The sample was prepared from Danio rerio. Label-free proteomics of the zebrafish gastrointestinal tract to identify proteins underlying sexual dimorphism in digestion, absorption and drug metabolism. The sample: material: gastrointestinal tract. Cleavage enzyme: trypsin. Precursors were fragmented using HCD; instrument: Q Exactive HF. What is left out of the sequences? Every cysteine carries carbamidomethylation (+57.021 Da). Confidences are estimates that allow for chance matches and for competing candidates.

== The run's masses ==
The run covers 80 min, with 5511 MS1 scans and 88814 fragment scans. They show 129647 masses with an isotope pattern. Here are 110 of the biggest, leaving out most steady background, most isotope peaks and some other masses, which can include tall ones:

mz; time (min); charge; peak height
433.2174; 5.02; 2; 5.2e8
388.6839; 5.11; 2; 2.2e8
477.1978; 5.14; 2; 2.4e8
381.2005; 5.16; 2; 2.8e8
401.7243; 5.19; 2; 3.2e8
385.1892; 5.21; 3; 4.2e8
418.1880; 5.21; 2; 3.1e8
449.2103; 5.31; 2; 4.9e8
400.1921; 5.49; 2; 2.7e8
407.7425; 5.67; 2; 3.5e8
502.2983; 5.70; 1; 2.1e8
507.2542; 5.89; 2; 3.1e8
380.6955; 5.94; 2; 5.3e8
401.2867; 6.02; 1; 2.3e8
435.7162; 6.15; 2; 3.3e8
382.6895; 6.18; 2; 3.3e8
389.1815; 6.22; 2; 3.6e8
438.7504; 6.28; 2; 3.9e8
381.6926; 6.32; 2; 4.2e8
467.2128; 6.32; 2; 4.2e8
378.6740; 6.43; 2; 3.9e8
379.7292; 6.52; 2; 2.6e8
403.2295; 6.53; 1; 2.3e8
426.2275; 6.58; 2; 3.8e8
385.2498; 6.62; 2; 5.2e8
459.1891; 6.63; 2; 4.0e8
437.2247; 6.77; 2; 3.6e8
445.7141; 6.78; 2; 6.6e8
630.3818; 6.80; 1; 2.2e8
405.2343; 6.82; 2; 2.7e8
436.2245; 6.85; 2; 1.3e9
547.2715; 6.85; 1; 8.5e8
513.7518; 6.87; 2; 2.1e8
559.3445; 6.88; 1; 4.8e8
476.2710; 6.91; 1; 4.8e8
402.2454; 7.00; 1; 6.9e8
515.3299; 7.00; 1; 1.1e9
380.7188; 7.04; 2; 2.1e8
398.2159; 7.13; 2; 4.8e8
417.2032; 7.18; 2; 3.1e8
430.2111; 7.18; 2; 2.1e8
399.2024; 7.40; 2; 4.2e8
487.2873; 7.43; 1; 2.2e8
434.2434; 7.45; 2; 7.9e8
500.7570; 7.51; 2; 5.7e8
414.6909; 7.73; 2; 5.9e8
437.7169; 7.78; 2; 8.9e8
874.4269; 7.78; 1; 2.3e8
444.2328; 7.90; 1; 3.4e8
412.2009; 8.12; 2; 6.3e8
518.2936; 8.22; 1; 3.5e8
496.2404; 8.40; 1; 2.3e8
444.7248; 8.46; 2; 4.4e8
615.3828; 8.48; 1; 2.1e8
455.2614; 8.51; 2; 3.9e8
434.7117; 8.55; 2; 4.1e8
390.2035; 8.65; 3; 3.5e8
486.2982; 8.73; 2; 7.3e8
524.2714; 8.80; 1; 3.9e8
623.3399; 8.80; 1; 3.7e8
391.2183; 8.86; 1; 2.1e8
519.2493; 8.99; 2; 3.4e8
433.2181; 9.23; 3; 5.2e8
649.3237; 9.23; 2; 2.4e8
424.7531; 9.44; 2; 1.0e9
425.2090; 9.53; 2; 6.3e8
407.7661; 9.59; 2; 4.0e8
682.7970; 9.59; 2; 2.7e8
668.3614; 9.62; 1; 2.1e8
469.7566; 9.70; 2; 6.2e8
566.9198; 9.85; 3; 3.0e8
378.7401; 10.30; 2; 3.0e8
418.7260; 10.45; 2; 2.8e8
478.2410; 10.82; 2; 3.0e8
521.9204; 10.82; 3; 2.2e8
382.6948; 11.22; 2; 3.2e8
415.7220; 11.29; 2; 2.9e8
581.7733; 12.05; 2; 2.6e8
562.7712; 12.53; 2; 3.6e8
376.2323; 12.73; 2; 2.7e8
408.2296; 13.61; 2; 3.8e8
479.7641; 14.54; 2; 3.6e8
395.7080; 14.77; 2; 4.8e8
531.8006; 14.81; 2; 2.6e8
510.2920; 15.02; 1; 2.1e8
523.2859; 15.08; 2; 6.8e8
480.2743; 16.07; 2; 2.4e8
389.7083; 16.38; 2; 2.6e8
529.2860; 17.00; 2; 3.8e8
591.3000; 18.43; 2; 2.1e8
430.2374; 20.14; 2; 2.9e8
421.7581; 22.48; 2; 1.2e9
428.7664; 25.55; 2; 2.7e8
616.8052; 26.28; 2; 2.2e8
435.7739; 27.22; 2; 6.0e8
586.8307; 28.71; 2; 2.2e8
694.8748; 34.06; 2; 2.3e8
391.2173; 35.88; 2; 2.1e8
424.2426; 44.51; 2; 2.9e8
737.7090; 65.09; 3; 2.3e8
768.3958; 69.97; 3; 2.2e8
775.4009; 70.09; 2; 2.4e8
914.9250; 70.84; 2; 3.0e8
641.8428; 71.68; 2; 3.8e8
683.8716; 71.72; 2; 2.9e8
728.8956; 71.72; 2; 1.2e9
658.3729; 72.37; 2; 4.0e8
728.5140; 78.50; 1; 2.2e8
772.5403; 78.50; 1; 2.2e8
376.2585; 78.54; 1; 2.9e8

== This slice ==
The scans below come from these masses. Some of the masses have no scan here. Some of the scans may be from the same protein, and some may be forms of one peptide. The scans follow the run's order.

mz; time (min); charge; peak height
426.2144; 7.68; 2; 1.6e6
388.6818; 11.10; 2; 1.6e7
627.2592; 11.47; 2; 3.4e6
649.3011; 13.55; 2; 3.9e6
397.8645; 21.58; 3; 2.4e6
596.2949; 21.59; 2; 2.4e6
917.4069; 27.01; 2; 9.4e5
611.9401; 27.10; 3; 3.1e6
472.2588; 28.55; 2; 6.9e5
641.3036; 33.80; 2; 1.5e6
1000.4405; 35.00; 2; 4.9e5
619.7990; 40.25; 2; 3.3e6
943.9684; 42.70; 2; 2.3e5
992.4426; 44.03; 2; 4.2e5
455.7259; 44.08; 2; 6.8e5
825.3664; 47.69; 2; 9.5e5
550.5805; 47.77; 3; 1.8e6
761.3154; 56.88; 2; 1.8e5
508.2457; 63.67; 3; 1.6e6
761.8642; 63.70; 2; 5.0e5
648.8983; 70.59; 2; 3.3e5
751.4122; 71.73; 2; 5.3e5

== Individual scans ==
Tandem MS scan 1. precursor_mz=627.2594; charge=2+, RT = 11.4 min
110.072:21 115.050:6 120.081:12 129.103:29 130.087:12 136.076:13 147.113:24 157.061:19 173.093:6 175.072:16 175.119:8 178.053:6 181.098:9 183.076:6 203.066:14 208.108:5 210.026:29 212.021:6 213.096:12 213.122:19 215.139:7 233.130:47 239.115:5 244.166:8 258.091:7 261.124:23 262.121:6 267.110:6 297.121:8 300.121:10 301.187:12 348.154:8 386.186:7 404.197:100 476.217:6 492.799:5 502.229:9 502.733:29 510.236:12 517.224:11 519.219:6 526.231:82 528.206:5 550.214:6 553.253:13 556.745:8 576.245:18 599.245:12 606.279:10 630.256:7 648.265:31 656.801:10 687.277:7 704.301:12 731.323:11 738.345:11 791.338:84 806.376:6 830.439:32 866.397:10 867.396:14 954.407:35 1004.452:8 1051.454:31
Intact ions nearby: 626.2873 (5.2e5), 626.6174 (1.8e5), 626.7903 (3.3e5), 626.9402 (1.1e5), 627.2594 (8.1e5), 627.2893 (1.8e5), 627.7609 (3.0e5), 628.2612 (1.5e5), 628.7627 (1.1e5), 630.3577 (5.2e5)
Marked peaks: 404.197 = y3 | 791.338 = y7 | 526.231 = y9++ | 233.130 = int PY-CO | 954.407 = y8 | 648.265 = int PYSQGD | 1051.454 = y9 | 129.103 = y1-H2O | 147.113 = y1 | 261.124 = int PY | 576.245 = y5 | 175.072 = a2 | 203.066 = b2 | 136.076 = imm Y | 704.301 = y6 | 130.087 = y1-NH3 | 517.224 = y9-H2O++ | 300.121 = b3 | 348.154 = int PYS | 687.277 = y6-NH3 | 258.091 = int PC | 386.186 = y3-H2O | 476.217 = int PYSQ | 550.214 = b5 | 519.219 = y4
Best match: SDPYSQGDPCK
Chance of being right: 99%

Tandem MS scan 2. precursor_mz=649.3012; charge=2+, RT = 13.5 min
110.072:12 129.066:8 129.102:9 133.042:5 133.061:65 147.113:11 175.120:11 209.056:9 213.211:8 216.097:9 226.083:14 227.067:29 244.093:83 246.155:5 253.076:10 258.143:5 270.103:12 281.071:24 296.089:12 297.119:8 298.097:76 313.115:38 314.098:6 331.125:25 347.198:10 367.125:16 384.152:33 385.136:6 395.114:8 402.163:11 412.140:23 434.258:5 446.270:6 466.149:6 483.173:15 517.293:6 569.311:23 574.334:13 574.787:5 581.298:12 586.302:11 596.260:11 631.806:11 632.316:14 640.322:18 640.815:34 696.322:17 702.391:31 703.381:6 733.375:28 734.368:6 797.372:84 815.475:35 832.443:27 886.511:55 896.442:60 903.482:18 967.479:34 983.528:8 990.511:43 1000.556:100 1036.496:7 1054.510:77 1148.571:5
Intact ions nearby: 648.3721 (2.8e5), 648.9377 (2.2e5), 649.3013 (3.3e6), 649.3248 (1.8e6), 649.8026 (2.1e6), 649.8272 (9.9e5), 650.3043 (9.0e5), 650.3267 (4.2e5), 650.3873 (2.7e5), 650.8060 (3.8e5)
Marked peaks: 797.372 = y7 | 244.093 = b2 | 1054.510 = y10 | 896.442 = y8 | 990.511 = y10-CH4SO | 313.115 = b3-H2O | 967.479 = y9 | 384.152 = b4-H2O | 227.067 = b2-NH3 | 733.375 = y7-CH4SO | 832.443 = y8-CH4SO | 331.125 = b3 | 903.482 = y9-CH4SO | 696.322 = y6 | 226.083 = b2-H2O | 581.298 = y5 | 402.163 = b4 | 147.113 = y1 | 216.097 = a2 | 129.102 = y1-H2O | 1036.496 = y10-H2O | 385.136 = b4-NH3 | 314.098 = b3-NH3 | 258.143 = int SAV | 434.258 = y4
Best match: DQSAVTDM[+15.9949]SSLK
Chance of being right: 99%

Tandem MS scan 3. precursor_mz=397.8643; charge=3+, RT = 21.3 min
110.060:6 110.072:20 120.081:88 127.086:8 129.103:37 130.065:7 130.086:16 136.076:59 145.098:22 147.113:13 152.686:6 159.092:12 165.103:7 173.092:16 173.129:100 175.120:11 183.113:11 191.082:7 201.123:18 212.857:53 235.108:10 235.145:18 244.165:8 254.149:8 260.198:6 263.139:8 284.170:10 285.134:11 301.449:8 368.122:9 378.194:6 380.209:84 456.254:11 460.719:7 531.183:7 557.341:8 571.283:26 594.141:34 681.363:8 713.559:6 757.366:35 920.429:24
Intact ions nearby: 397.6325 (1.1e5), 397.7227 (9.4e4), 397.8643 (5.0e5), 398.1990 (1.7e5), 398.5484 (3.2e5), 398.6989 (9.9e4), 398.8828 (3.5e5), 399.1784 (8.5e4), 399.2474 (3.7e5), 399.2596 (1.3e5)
Marked peaks: 136.076 = imm Y | 129.103 = y1-H2O | 757.366 = y6 | 571.283 = y5 | 920.429 = y7 | 145.098 = a2 | 110.072 = imm H | 130.086 = y1-NH3 | 173.092 = b2 | 147.113 = y1 | 159.092 = imm W | 456.254 = y4 | 284.170 = y2 | 244.165 = a3 | 254.149 = b3-H2O | 460.719 = y7++
Best match: ATVYWDATHK
Chance of being right: 99%

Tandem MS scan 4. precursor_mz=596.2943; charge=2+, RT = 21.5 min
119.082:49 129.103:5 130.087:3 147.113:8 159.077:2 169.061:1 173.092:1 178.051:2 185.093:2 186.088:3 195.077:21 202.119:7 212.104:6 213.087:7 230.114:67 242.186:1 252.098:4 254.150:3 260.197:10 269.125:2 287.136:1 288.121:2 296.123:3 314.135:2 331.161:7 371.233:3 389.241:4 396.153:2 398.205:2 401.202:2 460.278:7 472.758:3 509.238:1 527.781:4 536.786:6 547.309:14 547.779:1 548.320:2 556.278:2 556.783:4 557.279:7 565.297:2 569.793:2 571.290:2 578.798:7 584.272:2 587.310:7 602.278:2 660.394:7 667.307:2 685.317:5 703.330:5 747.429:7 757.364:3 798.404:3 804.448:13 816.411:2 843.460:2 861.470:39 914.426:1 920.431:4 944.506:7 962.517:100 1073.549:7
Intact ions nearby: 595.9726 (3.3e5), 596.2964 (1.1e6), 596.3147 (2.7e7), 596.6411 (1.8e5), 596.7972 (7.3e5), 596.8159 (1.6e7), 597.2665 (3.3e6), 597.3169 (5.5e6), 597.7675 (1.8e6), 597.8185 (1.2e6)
The same neutral mass as scan 3, in a different charge state and at about the same time. The peaks in common include scan 3's b2, y1, y5, y6 and y7.
Marked peaks: 147.113 = y1 | 129.103 = y1-H2O | 920.431 = y7 | 757.364 = y6 | 130.087 = y1-NH3 | 254.150 = b3-H2O | 571.290 = y5 | 173.092 = b2
Best match: ATVYWDATHK
Chance of being right: 90%
Further peaks fit a co-eluting peptide: TQTGGSLSAELK/2 at m/z 596.31, with 230.114 = b2 | 260.197 = y2 | 331.161 = b3 | 389.241 = y3 | 460.278 = y4 | 547.309 = y5 | 660.394 = y6 | 747.429 = y7 | 804.448 = y8 | 861.470 = y9 | 962.517 = y10

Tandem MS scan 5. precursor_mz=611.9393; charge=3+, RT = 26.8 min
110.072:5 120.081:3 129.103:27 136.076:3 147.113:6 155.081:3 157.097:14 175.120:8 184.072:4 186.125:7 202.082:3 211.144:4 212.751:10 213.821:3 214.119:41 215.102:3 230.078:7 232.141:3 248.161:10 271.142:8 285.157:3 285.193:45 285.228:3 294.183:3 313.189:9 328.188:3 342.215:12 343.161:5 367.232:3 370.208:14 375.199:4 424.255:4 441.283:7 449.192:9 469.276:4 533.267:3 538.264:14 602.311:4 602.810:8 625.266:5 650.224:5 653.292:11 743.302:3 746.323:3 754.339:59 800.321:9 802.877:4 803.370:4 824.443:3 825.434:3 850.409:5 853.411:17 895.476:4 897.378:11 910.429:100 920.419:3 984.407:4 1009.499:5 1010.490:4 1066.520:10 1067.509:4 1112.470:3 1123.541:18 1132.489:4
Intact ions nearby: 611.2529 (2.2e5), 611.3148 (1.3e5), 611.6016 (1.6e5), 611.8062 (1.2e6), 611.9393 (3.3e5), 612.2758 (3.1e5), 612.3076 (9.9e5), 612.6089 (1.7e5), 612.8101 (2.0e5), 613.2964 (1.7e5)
Marked peaks: 129.103 = y1-H2O | 897.378 = y8 | 248.161 = y2 | 449.192 = y8++ | 800.321 = y7 | 230.078 = b2 | 147.113 = y1 | 110.072 = imm H | 343.161 = b3 | 625.266 = y12++ | 850.409 = b8 | 802.877 = y15++ | 984.407 = y9 | 202.082 = a2 | 920.419 = b9-NH3 | 743.302 = y6 | 1112.470 = y11 | 136.076 = imm Y | 746.323 = y14++
Best match: NDLLEHGASPGGCYDTK
Chance of being right: 99%
Further peaks fit a co-eluting peptide: VGGVGVTDYAER/2 at m/z 611.81, with 157.097 = b2 | 175.120 = y1 | 214.119 = b3 | 313.189 = b4 | 370.208 = b5 | 375.199 = y3 | 469.276 = b6 | 538.264 = y4 | 653.292 = y5 | 754.339 = y6 | 853.411 = y7 | 910.429 = y8 | 1009.499 = y9 | 1066.520 = y10 | 1123.541 = y11

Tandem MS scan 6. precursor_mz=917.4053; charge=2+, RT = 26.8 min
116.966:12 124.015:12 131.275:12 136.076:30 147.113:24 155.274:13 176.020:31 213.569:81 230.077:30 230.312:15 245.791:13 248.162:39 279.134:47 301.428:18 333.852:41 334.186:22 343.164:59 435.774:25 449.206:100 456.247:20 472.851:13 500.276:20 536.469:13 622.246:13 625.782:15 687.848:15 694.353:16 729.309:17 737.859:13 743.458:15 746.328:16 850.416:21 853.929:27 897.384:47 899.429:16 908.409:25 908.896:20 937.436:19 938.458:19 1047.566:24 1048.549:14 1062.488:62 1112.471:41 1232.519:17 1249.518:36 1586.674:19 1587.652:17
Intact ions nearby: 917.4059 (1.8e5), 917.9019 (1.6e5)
Same neutral mass as scan 5, in a different charge state and at about the same time. Shared peaks include that scan's b2, b3, b8, y1, y2, y8, y11 and y14++.
Marked peaks: 343.164 = b3 | 897.384 = y8 | 1112.471 = y11 | 248.162 = y2 | 1249.518 = y12 | 230.077 = b2 | 136.076 = imm Y | 908.409 = precursor-H2O++ | 147.113 = y1 | 850.416 = b8 | 908.896 = precursor-NH3++ | 456.247 = b4 | 937.436 = b9 | 1586.674 = b15 | 1232.519 = y12-NH3 | 746.328 = y14++
Best match: NDLLEHGASPGGCYDTK
Chance of being right: 99%

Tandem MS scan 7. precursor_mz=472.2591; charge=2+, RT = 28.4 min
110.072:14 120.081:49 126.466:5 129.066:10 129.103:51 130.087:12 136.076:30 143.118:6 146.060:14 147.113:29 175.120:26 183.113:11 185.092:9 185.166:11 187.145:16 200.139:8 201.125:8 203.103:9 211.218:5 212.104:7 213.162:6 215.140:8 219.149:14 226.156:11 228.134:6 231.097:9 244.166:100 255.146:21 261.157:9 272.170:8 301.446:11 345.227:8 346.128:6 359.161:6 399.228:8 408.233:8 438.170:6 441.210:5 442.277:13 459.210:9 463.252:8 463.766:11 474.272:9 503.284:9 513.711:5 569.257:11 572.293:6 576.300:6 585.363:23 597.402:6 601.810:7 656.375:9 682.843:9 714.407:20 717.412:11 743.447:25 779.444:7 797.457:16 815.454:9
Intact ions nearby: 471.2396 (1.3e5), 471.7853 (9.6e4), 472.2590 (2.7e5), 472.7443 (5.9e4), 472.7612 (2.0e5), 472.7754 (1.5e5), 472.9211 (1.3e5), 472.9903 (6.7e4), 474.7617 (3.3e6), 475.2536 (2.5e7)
Marked peaks: 244.166 = y2 | 129.103 = y1-H2O | 147.113 = y1 | 585.363 = y5 | 714.407 = y6 | 130.087 = y1-NH3 | 226.156 = y2-H2O | 569.257 = b6-H2O | 129.066 = b2 | 815.454 = y7 | 459.210 = int TEDL | 463.252 = precursor-H2O++ | 408.233 = y7++ | 399.228 = y7-H2O++ | 212.104 = b3-H2O | 359.161 = b4 | 346.128 = int TED
Best match: GATEDLIPK
Chance of being right: 99%

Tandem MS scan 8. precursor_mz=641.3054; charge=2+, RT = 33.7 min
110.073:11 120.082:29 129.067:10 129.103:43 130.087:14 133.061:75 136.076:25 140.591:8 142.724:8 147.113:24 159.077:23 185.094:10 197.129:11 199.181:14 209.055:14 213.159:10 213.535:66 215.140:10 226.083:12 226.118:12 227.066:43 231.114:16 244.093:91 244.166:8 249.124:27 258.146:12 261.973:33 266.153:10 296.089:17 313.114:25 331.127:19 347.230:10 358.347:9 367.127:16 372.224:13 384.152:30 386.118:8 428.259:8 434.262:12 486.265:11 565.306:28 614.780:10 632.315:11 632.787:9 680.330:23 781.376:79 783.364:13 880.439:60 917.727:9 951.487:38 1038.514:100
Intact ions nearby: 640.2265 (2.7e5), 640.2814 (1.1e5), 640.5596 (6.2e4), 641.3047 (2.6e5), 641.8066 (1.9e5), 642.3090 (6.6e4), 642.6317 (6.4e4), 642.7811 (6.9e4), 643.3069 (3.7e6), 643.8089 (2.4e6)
Relative to scan 2, this peptide measures about 15.99 Da lighter. Shared peaks include that scan's b2, b3, y1 and y4. Shifted by that mass: that scan's y5 to 565.306, y6 to 680.330, y7 to 781.376, y8 to 880.439, y9 to 951.487.
Marked peaks: 1038.514 = y10 | 244.093 = b2 | 781.376 = y7 | 880.439 = y8 | 129.103 = y1-H2O | 227.066 = b2-NH3 | 951.487 = y9 | 384.152 = b4-H2O | 565.306 = y5 | 313.114 = b3-H2O | 147.113 = y1 | 159.077 = int SA | 680.330 = y6 | 331.127 = b3 | 130.087 = y1-NH3 | 226.083 = b2-H2O | 258.146 = int SAV | 434.262 = y4 | 347.230 = y3 | 632.787 = precursor-NH3++
Best match: DQSAVTDMSSLK
Chance of being right: 99%

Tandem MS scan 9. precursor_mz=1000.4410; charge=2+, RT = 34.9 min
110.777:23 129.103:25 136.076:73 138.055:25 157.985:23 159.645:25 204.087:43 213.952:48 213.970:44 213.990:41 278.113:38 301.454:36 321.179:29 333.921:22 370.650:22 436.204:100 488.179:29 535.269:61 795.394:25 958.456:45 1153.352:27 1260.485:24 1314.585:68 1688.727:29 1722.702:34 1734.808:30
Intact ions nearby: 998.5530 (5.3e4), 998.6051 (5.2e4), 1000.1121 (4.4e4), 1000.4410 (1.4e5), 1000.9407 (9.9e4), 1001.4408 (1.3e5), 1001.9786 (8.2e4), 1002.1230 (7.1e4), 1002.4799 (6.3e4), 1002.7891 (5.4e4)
Marked peaks: 436.204 = y4 | 136.076 = imm Y | 1314.585 = y11 | 535.269 = y5 | 958.456 = y8 | 278.113 = b2 | 321.179 = y3 | 795.394 = y7 | 129.103 = y1-H2O
Best match: YNSGTYNNQYM[+15.9949]IVDSSK
Chance of being right: 90%

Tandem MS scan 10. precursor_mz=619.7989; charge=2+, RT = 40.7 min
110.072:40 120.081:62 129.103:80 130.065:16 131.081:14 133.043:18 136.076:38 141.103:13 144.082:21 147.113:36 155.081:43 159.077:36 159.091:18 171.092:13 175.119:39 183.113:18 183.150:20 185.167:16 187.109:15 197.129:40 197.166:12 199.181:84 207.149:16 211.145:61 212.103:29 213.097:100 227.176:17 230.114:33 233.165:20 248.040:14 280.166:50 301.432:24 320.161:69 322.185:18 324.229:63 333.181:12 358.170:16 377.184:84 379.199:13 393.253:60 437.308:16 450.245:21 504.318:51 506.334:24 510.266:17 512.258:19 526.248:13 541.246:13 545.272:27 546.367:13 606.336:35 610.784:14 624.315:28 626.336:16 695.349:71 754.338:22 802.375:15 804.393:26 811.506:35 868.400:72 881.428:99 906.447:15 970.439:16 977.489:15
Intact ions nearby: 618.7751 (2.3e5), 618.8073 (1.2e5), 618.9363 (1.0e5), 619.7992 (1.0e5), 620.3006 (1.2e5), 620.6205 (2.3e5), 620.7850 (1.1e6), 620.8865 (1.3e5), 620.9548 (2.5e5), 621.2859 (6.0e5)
Marked peaks: 881.428 = y7 | 695.349 = y6 | 120.081 = imm F | 175.119 = y1 | 159.077 = b2 | 230.114 = b3 | 212.103 = b3-H2O | 624.315 = y5 | 159.091 = imm W | 510.266 = y4 | 358.170 = b4 | 131.081 = a2
Best match: TGAQWANTFSR
Chance of being right: 99%

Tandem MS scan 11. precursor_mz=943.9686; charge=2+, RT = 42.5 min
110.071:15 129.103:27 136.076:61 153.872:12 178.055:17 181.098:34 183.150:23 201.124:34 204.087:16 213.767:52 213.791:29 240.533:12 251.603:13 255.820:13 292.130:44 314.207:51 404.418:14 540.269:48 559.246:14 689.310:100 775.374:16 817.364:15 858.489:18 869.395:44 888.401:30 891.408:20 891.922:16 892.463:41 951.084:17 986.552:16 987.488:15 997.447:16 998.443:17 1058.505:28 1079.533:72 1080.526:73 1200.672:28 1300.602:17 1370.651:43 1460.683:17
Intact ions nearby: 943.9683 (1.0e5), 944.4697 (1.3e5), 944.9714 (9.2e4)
Marked peaks: 689.310 = y6 | 314.207 = b3 | 201.124 = b2 | 888.401 = y8 | 1058.505 = y10 | 129.103 = y1-H2O | 1300.602 = y13 | 891.922 = y17-NH3++ | 817.364 = y7 | 987.488 = y9
Best match: SLLICGGQAVAQPDNTDK
Chance of being right: 90%

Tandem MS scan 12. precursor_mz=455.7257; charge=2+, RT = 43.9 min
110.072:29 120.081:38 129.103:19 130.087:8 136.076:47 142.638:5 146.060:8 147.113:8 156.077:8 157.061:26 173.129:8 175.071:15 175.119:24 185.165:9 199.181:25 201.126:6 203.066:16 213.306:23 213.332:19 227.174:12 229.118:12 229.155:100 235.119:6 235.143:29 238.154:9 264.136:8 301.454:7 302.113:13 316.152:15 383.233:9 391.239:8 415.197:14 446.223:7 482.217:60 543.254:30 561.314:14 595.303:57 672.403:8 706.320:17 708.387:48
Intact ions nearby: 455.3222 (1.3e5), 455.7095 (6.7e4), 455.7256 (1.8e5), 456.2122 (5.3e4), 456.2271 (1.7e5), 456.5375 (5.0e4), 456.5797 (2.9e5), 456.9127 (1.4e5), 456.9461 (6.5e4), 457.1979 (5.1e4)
Marked peaks: 482.217 = y3 | 595.303 = y4 | 708.387 = y5 | 120.081 = imm F | 175.119 = y1 | 203.066 = b2 | 316.152 = b3 | 175.071 = a2
Best match: SDLICFR
Chance of being right: 90%

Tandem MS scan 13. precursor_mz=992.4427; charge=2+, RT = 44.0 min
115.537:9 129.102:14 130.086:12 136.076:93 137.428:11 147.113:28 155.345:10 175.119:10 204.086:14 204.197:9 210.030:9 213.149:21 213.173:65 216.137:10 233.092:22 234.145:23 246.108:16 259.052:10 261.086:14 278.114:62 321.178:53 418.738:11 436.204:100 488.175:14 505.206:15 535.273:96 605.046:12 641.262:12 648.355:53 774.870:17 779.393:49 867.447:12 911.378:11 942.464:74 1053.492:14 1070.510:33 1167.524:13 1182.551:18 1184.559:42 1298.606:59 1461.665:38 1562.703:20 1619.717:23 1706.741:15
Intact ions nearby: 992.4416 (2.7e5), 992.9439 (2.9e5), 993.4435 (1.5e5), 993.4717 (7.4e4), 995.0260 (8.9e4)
Relative to scan 9, this peptide measures about 16.00 Da lighter. Recurring here: that scan's b2, y3, y4 and y5. Moved by the same mass: that scan's y7 to 779.393, y8 to 942.464, y11 to 1298.606.
Marked peaks: 436.204 = y4 | 535.273 = y5 | 136.076 = imm Y | 942.464 = y8 | 278.114 = b2 | 1298.606 = y11 | 648.355 = y6 | 321.178 = y3 | 779.393 = y7 | 1184.559 = y10 | 1461.665 = y12 | 1070.510 = y9 | 147.113 = y1 | 234.145 = y2 | 1619.717 = y14 | 1562.703 = y13 | 246.108 = int SGT | 505.206 = b5-H2O | 1706.741 = y15 | 1053.492 = y9-NH3 | 261.086 = b2-NH3 | 129.102 = y1-H2O | 1167.524 = y10-NH3 | 130.086 = y1-NH3 | 216.137 = y2-H2O
Best match: YNSGTYNNQYMIVDSSK
Chance of being right: 99%

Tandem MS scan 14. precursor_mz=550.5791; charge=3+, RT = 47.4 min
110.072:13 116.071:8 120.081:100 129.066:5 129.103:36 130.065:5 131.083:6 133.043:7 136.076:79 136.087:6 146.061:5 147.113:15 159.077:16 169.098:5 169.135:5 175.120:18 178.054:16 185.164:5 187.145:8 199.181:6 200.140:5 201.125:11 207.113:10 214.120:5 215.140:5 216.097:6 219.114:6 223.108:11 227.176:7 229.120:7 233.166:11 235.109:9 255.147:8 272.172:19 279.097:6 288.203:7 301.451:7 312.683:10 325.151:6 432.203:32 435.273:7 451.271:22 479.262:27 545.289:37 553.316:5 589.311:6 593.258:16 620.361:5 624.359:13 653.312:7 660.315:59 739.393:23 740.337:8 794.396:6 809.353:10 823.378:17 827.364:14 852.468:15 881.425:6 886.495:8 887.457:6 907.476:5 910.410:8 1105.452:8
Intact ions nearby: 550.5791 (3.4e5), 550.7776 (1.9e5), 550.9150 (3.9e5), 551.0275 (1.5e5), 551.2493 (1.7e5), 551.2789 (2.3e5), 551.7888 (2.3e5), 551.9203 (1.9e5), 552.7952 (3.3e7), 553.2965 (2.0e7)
Marked peaks: 120.081 = imm F | 136.076 = imm Y | 660.315 = y5 | 545.289 = y4 | 432.203 = y3 | 272.172 = y2 | 175.120 = y1 | 823.378 = y6 | 593.258 = b5 | 827.364 = b7 | 201.125 = int DL-CO | 207.113 = int FS-CO | 809.353 = b7-H2O | 235.109 = int FS | 910.410 = y7 | 255.147 = y2-NH3 | 1105.452 = b9 | 133.043 = imm C(cam) | 229.120 = int DL | 279.097 = int YD
Best match: KYGEDFSYDLCPR
Chance of being right: 99%

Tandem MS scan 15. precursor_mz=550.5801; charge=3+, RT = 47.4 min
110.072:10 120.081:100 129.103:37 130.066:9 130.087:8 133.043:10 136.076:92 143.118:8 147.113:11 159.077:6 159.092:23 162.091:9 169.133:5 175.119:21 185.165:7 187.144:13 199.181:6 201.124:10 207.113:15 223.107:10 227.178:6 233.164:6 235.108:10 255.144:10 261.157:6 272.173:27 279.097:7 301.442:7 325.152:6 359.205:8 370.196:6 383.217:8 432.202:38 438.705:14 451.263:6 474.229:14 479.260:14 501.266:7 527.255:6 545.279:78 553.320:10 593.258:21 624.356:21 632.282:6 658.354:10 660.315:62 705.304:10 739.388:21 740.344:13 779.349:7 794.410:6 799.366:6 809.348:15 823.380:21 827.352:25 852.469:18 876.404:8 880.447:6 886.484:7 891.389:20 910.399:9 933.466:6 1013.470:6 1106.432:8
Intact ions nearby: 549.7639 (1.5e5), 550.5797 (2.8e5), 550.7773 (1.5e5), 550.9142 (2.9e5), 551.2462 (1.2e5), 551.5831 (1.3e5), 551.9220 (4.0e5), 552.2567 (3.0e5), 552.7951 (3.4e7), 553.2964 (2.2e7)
Same precursor as scan 14 and at about the same time. Recurring here: that scan's b7, y1, y2, y3, y4, y5, y6 and y7.
Marked peaks: 120.081 = imm F | 136.076 = imm Y | 545.279 = y4 | 660.315 = y5 | 432.202 = y3 | 272.173 = y2 | 827.352 = b7 | 823.380 = y6 | 593.258 = b5 | 175.119 = y1 | 809.348 = b7-H2O | 207.113 = int FS-CO | 133.043 = imm C(cam) | 255.144 = y2-NH3 | 235.108 = int FS | 910.399 = y7 | 279.097 = int YD | 799.366 = a7
Best match: KYGEDFSYDLCPR
Chance of being right: 99%

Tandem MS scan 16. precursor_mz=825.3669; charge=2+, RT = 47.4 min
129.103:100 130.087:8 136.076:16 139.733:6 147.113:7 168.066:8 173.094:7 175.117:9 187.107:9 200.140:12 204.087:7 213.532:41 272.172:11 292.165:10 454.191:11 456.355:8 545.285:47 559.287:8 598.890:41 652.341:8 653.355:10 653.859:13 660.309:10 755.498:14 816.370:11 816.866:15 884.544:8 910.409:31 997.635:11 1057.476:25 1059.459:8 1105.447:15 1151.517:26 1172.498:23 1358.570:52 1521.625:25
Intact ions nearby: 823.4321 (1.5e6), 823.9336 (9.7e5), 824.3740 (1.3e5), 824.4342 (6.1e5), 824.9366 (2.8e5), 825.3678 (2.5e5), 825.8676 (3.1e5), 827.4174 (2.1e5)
The same neutral mass as scan 15, at another charge and at about the same time. The peaks in common include that scan's y1, y2, y4, y5 and y7.
Marked peaks: 1358.570 = y11 | 545.285 = y4 | 910.409 = y7 | 1521.625 = y12 | 1057.476 = y8 | 1172.498 = y9 | 136.076 = imm Y | 1105.447 = b9 | 816.866 = precursor-NH3++ | 816.370 = precursor-H2O++ | 272.172 = y2 | 292.165 = b2 | 660.309 = y5 | 175.117 = y1
Best match: KYGEDFSYDLCPR
Chance of being right: 99%

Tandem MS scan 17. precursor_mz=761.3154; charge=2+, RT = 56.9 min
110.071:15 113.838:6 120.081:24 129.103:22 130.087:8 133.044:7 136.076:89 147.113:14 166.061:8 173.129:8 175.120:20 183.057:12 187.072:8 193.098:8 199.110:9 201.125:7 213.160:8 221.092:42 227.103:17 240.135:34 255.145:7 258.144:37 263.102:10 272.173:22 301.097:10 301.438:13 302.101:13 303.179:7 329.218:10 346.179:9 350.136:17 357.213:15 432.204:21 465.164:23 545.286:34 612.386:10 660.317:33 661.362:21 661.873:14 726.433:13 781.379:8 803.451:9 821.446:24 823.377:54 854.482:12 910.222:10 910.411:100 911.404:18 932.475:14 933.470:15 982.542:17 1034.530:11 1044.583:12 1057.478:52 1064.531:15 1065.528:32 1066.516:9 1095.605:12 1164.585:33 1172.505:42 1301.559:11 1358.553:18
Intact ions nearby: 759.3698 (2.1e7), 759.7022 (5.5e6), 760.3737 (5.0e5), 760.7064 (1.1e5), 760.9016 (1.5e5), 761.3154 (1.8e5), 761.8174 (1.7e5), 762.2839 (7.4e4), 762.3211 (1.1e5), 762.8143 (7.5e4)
Against scan 14, this peptide measures about 128.10 Da lighter. Shared peaks include that scan's y1, y2, y3, y4, y5, y6 and y7. Shifted by that mass: that scan's b5 to 465.164 (b4 here).
Marked peaks: 910.411 = y7 | 136.076 = imm Y | 823.377 = y6 | 1057.478 = y8 | 1172.505 = y9 | 221.092 = b2 | 545.286 = y4 | 660.317 = y5 | 120.081 = imm F | 465.164 = b4 | 272.173 = y2 | 432.204 = y3 | 175.120 = y1 | 1358.553 = y11 | 350.136 = b3 | 302.101 = int GED | 1301.559 = y10 | 263.102 = int DF | 187.072 = int GE | 193.098 = a2 | 133.044 = imm C(cam) | 255.145 = y2-NH3
Best match: YGEDFSYDLCPR
Chance of being right: 90%

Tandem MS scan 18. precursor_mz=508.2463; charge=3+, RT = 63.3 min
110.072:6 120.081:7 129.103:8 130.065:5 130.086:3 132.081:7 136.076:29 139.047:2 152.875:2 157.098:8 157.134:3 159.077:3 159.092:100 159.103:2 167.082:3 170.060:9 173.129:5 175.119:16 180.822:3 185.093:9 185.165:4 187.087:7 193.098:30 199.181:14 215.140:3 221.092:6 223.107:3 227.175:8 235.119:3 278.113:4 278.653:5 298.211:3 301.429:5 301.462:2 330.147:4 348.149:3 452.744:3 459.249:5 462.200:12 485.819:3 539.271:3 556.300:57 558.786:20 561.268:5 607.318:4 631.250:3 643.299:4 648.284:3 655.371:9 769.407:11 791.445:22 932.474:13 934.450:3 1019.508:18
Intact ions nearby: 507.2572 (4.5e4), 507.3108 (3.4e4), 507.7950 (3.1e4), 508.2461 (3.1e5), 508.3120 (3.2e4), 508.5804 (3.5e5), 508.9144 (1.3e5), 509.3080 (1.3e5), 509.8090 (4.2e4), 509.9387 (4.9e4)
Marked peaks: 159.092 = imm W | 556.300 = y4 | 193.098 = a2 | 136.076 = imm Y | 558.786 = y9++ | 1019.508 = y8 | 175.119 = y1 | 932.474 = y7 | 462.200 = int PSYN | 769.407 = y6 | 655.371 = y5 | 185.093 = int PS | 157.098 = int PS-CO | 120.081 = imm F | 221.092 = b2 | 110.072 = imm H | 561.268 = int PSYNV | 459.249 = y3 | 278.653 = y4++ | 278.113 = int YN | 539.271 = y4-NH3 | 167.082 = int PS-H2O
Best match: GYWPSYNVPFHR
Chance of being right: 99%

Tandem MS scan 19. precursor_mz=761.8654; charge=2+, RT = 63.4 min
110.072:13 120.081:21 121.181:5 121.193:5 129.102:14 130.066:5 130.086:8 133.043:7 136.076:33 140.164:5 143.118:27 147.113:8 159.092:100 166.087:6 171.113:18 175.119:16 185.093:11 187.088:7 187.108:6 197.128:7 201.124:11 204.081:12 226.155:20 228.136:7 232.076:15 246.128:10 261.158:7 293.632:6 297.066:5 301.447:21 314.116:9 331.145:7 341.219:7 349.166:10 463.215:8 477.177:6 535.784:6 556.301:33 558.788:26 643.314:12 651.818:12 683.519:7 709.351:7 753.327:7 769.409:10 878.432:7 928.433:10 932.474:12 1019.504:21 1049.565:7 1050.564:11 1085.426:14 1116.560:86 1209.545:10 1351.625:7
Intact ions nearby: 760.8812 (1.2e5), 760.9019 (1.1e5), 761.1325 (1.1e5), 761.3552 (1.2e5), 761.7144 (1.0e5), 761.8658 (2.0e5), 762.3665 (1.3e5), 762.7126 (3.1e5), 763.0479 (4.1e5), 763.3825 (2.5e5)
The same neutral mass as scan 18, in a different charge state and at about the same time. The peaks in common include that scan's y1, y4, y6, y7, y8 and y9++.
Marked peaks: 159.092 = imm W | 1116.560 = y9 | 556.301 = y4 | 136.076 = imm Y | 558.788 = y9++ | 120.081 = imm F | 1019.504 = y8 | 175.119 = y1 | 110.072 = imm H | 651.818 = y10++ | 932.474 = y7 | 643.314 = y10-NH3++ | 185.093 = int PS | 769.409 = y6 | 197.128 = int VP
Best match: GYWPSYNVPFHR
Chance of being right: 99%

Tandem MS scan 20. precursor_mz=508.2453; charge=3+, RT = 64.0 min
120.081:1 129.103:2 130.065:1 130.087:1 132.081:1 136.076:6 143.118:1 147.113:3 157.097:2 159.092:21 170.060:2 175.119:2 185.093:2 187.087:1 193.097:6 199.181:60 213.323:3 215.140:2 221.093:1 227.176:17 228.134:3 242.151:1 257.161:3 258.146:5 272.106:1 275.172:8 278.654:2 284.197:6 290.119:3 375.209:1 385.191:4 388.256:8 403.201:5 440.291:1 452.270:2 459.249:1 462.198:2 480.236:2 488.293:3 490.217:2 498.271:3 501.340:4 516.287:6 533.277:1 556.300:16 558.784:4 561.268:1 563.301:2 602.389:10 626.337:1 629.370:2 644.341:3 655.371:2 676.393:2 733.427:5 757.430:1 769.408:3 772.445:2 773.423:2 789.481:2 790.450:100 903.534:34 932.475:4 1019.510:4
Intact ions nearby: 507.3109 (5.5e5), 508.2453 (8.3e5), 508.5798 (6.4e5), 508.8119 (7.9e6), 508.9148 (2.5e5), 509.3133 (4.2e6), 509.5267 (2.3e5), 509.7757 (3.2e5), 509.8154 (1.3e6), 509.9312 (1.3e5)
Same neutral mass as scan 19, at another charge. Recurring here: that scan's y1, y4, y6, y7, y8 and y9++.
Marked peaks: 159.092 = imm W | 556.300 = y4 | 193.097 = a2 | 136.076 = imm Y | 1019.510 = y8 | 558.784 = y9++ | 932.475 = y7 | 769.408 = y6 | 175.119 = y1 | 278.654 = y4++ | 655.371 = y5 | 120.081 = imm F | 459.249 = y3 | 221.093 = b2
Best match: GYWPSYNVPFHR
Chance of being right: 99%

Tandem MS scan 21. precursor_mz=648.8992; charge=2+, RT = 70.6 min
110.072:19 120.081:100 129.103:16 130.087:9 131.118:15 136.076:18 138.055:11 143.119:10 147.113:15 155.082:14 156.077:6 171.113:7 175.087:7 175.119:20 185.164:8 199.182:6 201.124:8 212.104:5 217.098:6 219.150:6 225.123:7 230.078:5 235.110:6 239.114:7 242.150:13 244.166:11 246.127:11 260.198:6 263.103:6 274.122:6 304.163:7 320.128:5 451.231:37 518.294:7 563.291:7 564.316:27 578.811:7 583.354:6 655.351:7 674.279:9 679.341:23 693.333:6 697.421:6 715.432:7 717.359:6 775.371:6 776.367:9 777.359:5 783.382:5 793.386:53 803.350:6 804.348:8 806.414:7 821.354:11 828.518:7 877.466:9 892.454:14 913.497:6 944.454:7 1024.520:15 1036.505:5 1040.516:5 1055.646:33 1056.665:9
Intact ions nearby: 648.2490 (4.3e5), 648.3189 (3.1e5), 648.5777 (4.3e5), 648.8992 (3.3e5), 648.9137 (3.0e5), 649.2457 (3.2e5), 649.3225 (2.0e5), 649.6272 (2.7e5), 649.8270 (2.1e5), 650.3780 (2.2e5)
Marked peaks: 1055.646 = y10 | 129.103 = y1-H2O | 147.113 = y1 | 242.150 = b2 | 130.087 = y1-NH3 | 715.432 = y6 | 225.123 = b2-NH3 | 828.518 = y7 | 583.354 = y11-H2O++ | 697.421 = y6-H2O | 260.198 = y2
Best match: LQGGLLVDQIIK
Chance of being right: 90%

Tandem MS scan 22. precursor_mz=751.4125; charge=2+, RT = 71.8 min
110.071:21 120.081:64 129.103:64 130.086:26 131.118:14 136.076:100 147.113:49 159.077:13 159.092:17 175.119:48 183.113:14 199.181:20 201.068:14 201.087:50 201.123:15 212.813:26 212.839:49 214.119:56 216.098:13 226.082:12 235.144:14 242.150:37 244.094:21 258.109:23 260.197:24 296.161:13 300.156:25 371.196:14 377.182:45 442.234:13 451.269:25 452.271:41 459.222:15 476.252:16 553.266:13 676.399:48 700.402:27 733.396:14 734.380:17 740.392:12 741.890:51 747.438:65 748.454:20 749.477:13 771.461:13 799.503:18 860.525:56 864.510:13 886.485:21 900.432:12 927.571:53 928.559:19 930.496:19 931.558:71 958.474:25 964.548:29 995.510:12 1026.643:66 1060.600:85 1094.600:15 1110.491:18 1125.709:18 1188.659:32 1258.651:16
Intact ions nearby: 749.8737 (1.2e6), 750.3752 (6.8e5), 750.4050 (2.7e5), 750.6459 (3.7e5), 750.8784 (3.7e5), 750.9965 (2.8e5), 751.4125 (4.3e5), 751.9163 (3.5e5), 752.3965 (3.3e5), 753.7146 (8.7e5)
Marked peaks: 1060.600 = y10 | 931.558 = y9 | 747.438 = y7 | 860.525 = y8 | 201.087 = b2 | 676.399 = y6 | 175.119 = y1 | 1188.659 = y11 | 371.196 = int LQE | 442.234 = b4 | 296.161 = b3-H2O | 553.266 = b5-H2O
Best match: EALQEALATLTVSR
Chance of being right: 99%

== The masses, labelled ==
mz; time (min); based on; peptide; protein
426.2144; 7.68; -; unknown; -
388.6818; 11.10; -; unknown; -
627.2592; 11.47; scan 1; SDPYSQGDPCK; plbd1a
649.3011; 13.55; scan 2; DQSAVTDM[+15.9949]SSLK; plbd1a
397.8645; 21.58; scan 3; ATVYWDATHK; plbd1a
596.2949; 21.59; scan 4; ATVYWDATHK; plbd1a
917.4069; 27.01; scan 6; NDLLEHGASPGGCYDTK; plbd1a
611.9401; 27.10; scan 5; NDLLEHGASPGGCYDTK; plbd1a
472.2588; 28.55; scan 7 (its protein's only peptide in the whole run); GATEDLIPK; dtd2 (rests on one peptide)
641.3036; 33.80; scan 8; DQSAVTDMSSLK; plbd1a
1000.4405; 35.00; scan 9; YNSGTYNNQYM[+15.9949]IVDSSK; plbd1a
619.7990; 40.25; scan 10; TGAQWANTFSR; plbd1a
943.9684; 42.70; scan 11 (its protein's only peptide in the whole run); SLLICGGQAVAQPDNTDK; Uncharacterized protein isoform X1 (A0A8M9P9U0) (rests on one peptide)
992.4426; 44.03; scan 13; YNSGTYNNQYMIVDSSK; plbd1a
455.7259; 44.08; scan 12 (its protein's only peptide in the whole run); SDLICFR; slc5a8 (rests on one peptide)
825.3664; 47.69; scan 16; KYGEDFSYDLCPR; plbd1a
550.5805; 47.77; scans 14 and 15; KYGEDFSYDLCPR; plbd1a
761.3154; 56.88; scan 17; YGEDFSYDLCPR; plbd1a
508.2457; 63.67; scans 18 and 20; GYWPSYNVPFHR; plbd1a
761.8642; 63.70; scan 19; GYWPSYNVPFHR; plbd1a
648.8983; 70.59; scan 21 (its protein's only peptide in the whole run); LQGGLLVDQIIK; acp2 (rests on one peptide)
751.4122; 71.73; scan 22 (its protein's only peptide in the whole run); EALQEALATLTVSR; urb1 (rests on one peptide)

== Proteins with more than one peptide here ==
- Scans 1, 2, 3, 4, 5, 6, 8, 9, 10, 13, 14, 15, 16, 17, 18, 19 and 20: 9 peptides of Phospholipase B-like (plbd1a, B3DJ80). These scans cover residues 25-34, 318-345, 379-390, 404-416, 423-434, 444-454 and 460-476 of its 535 residues.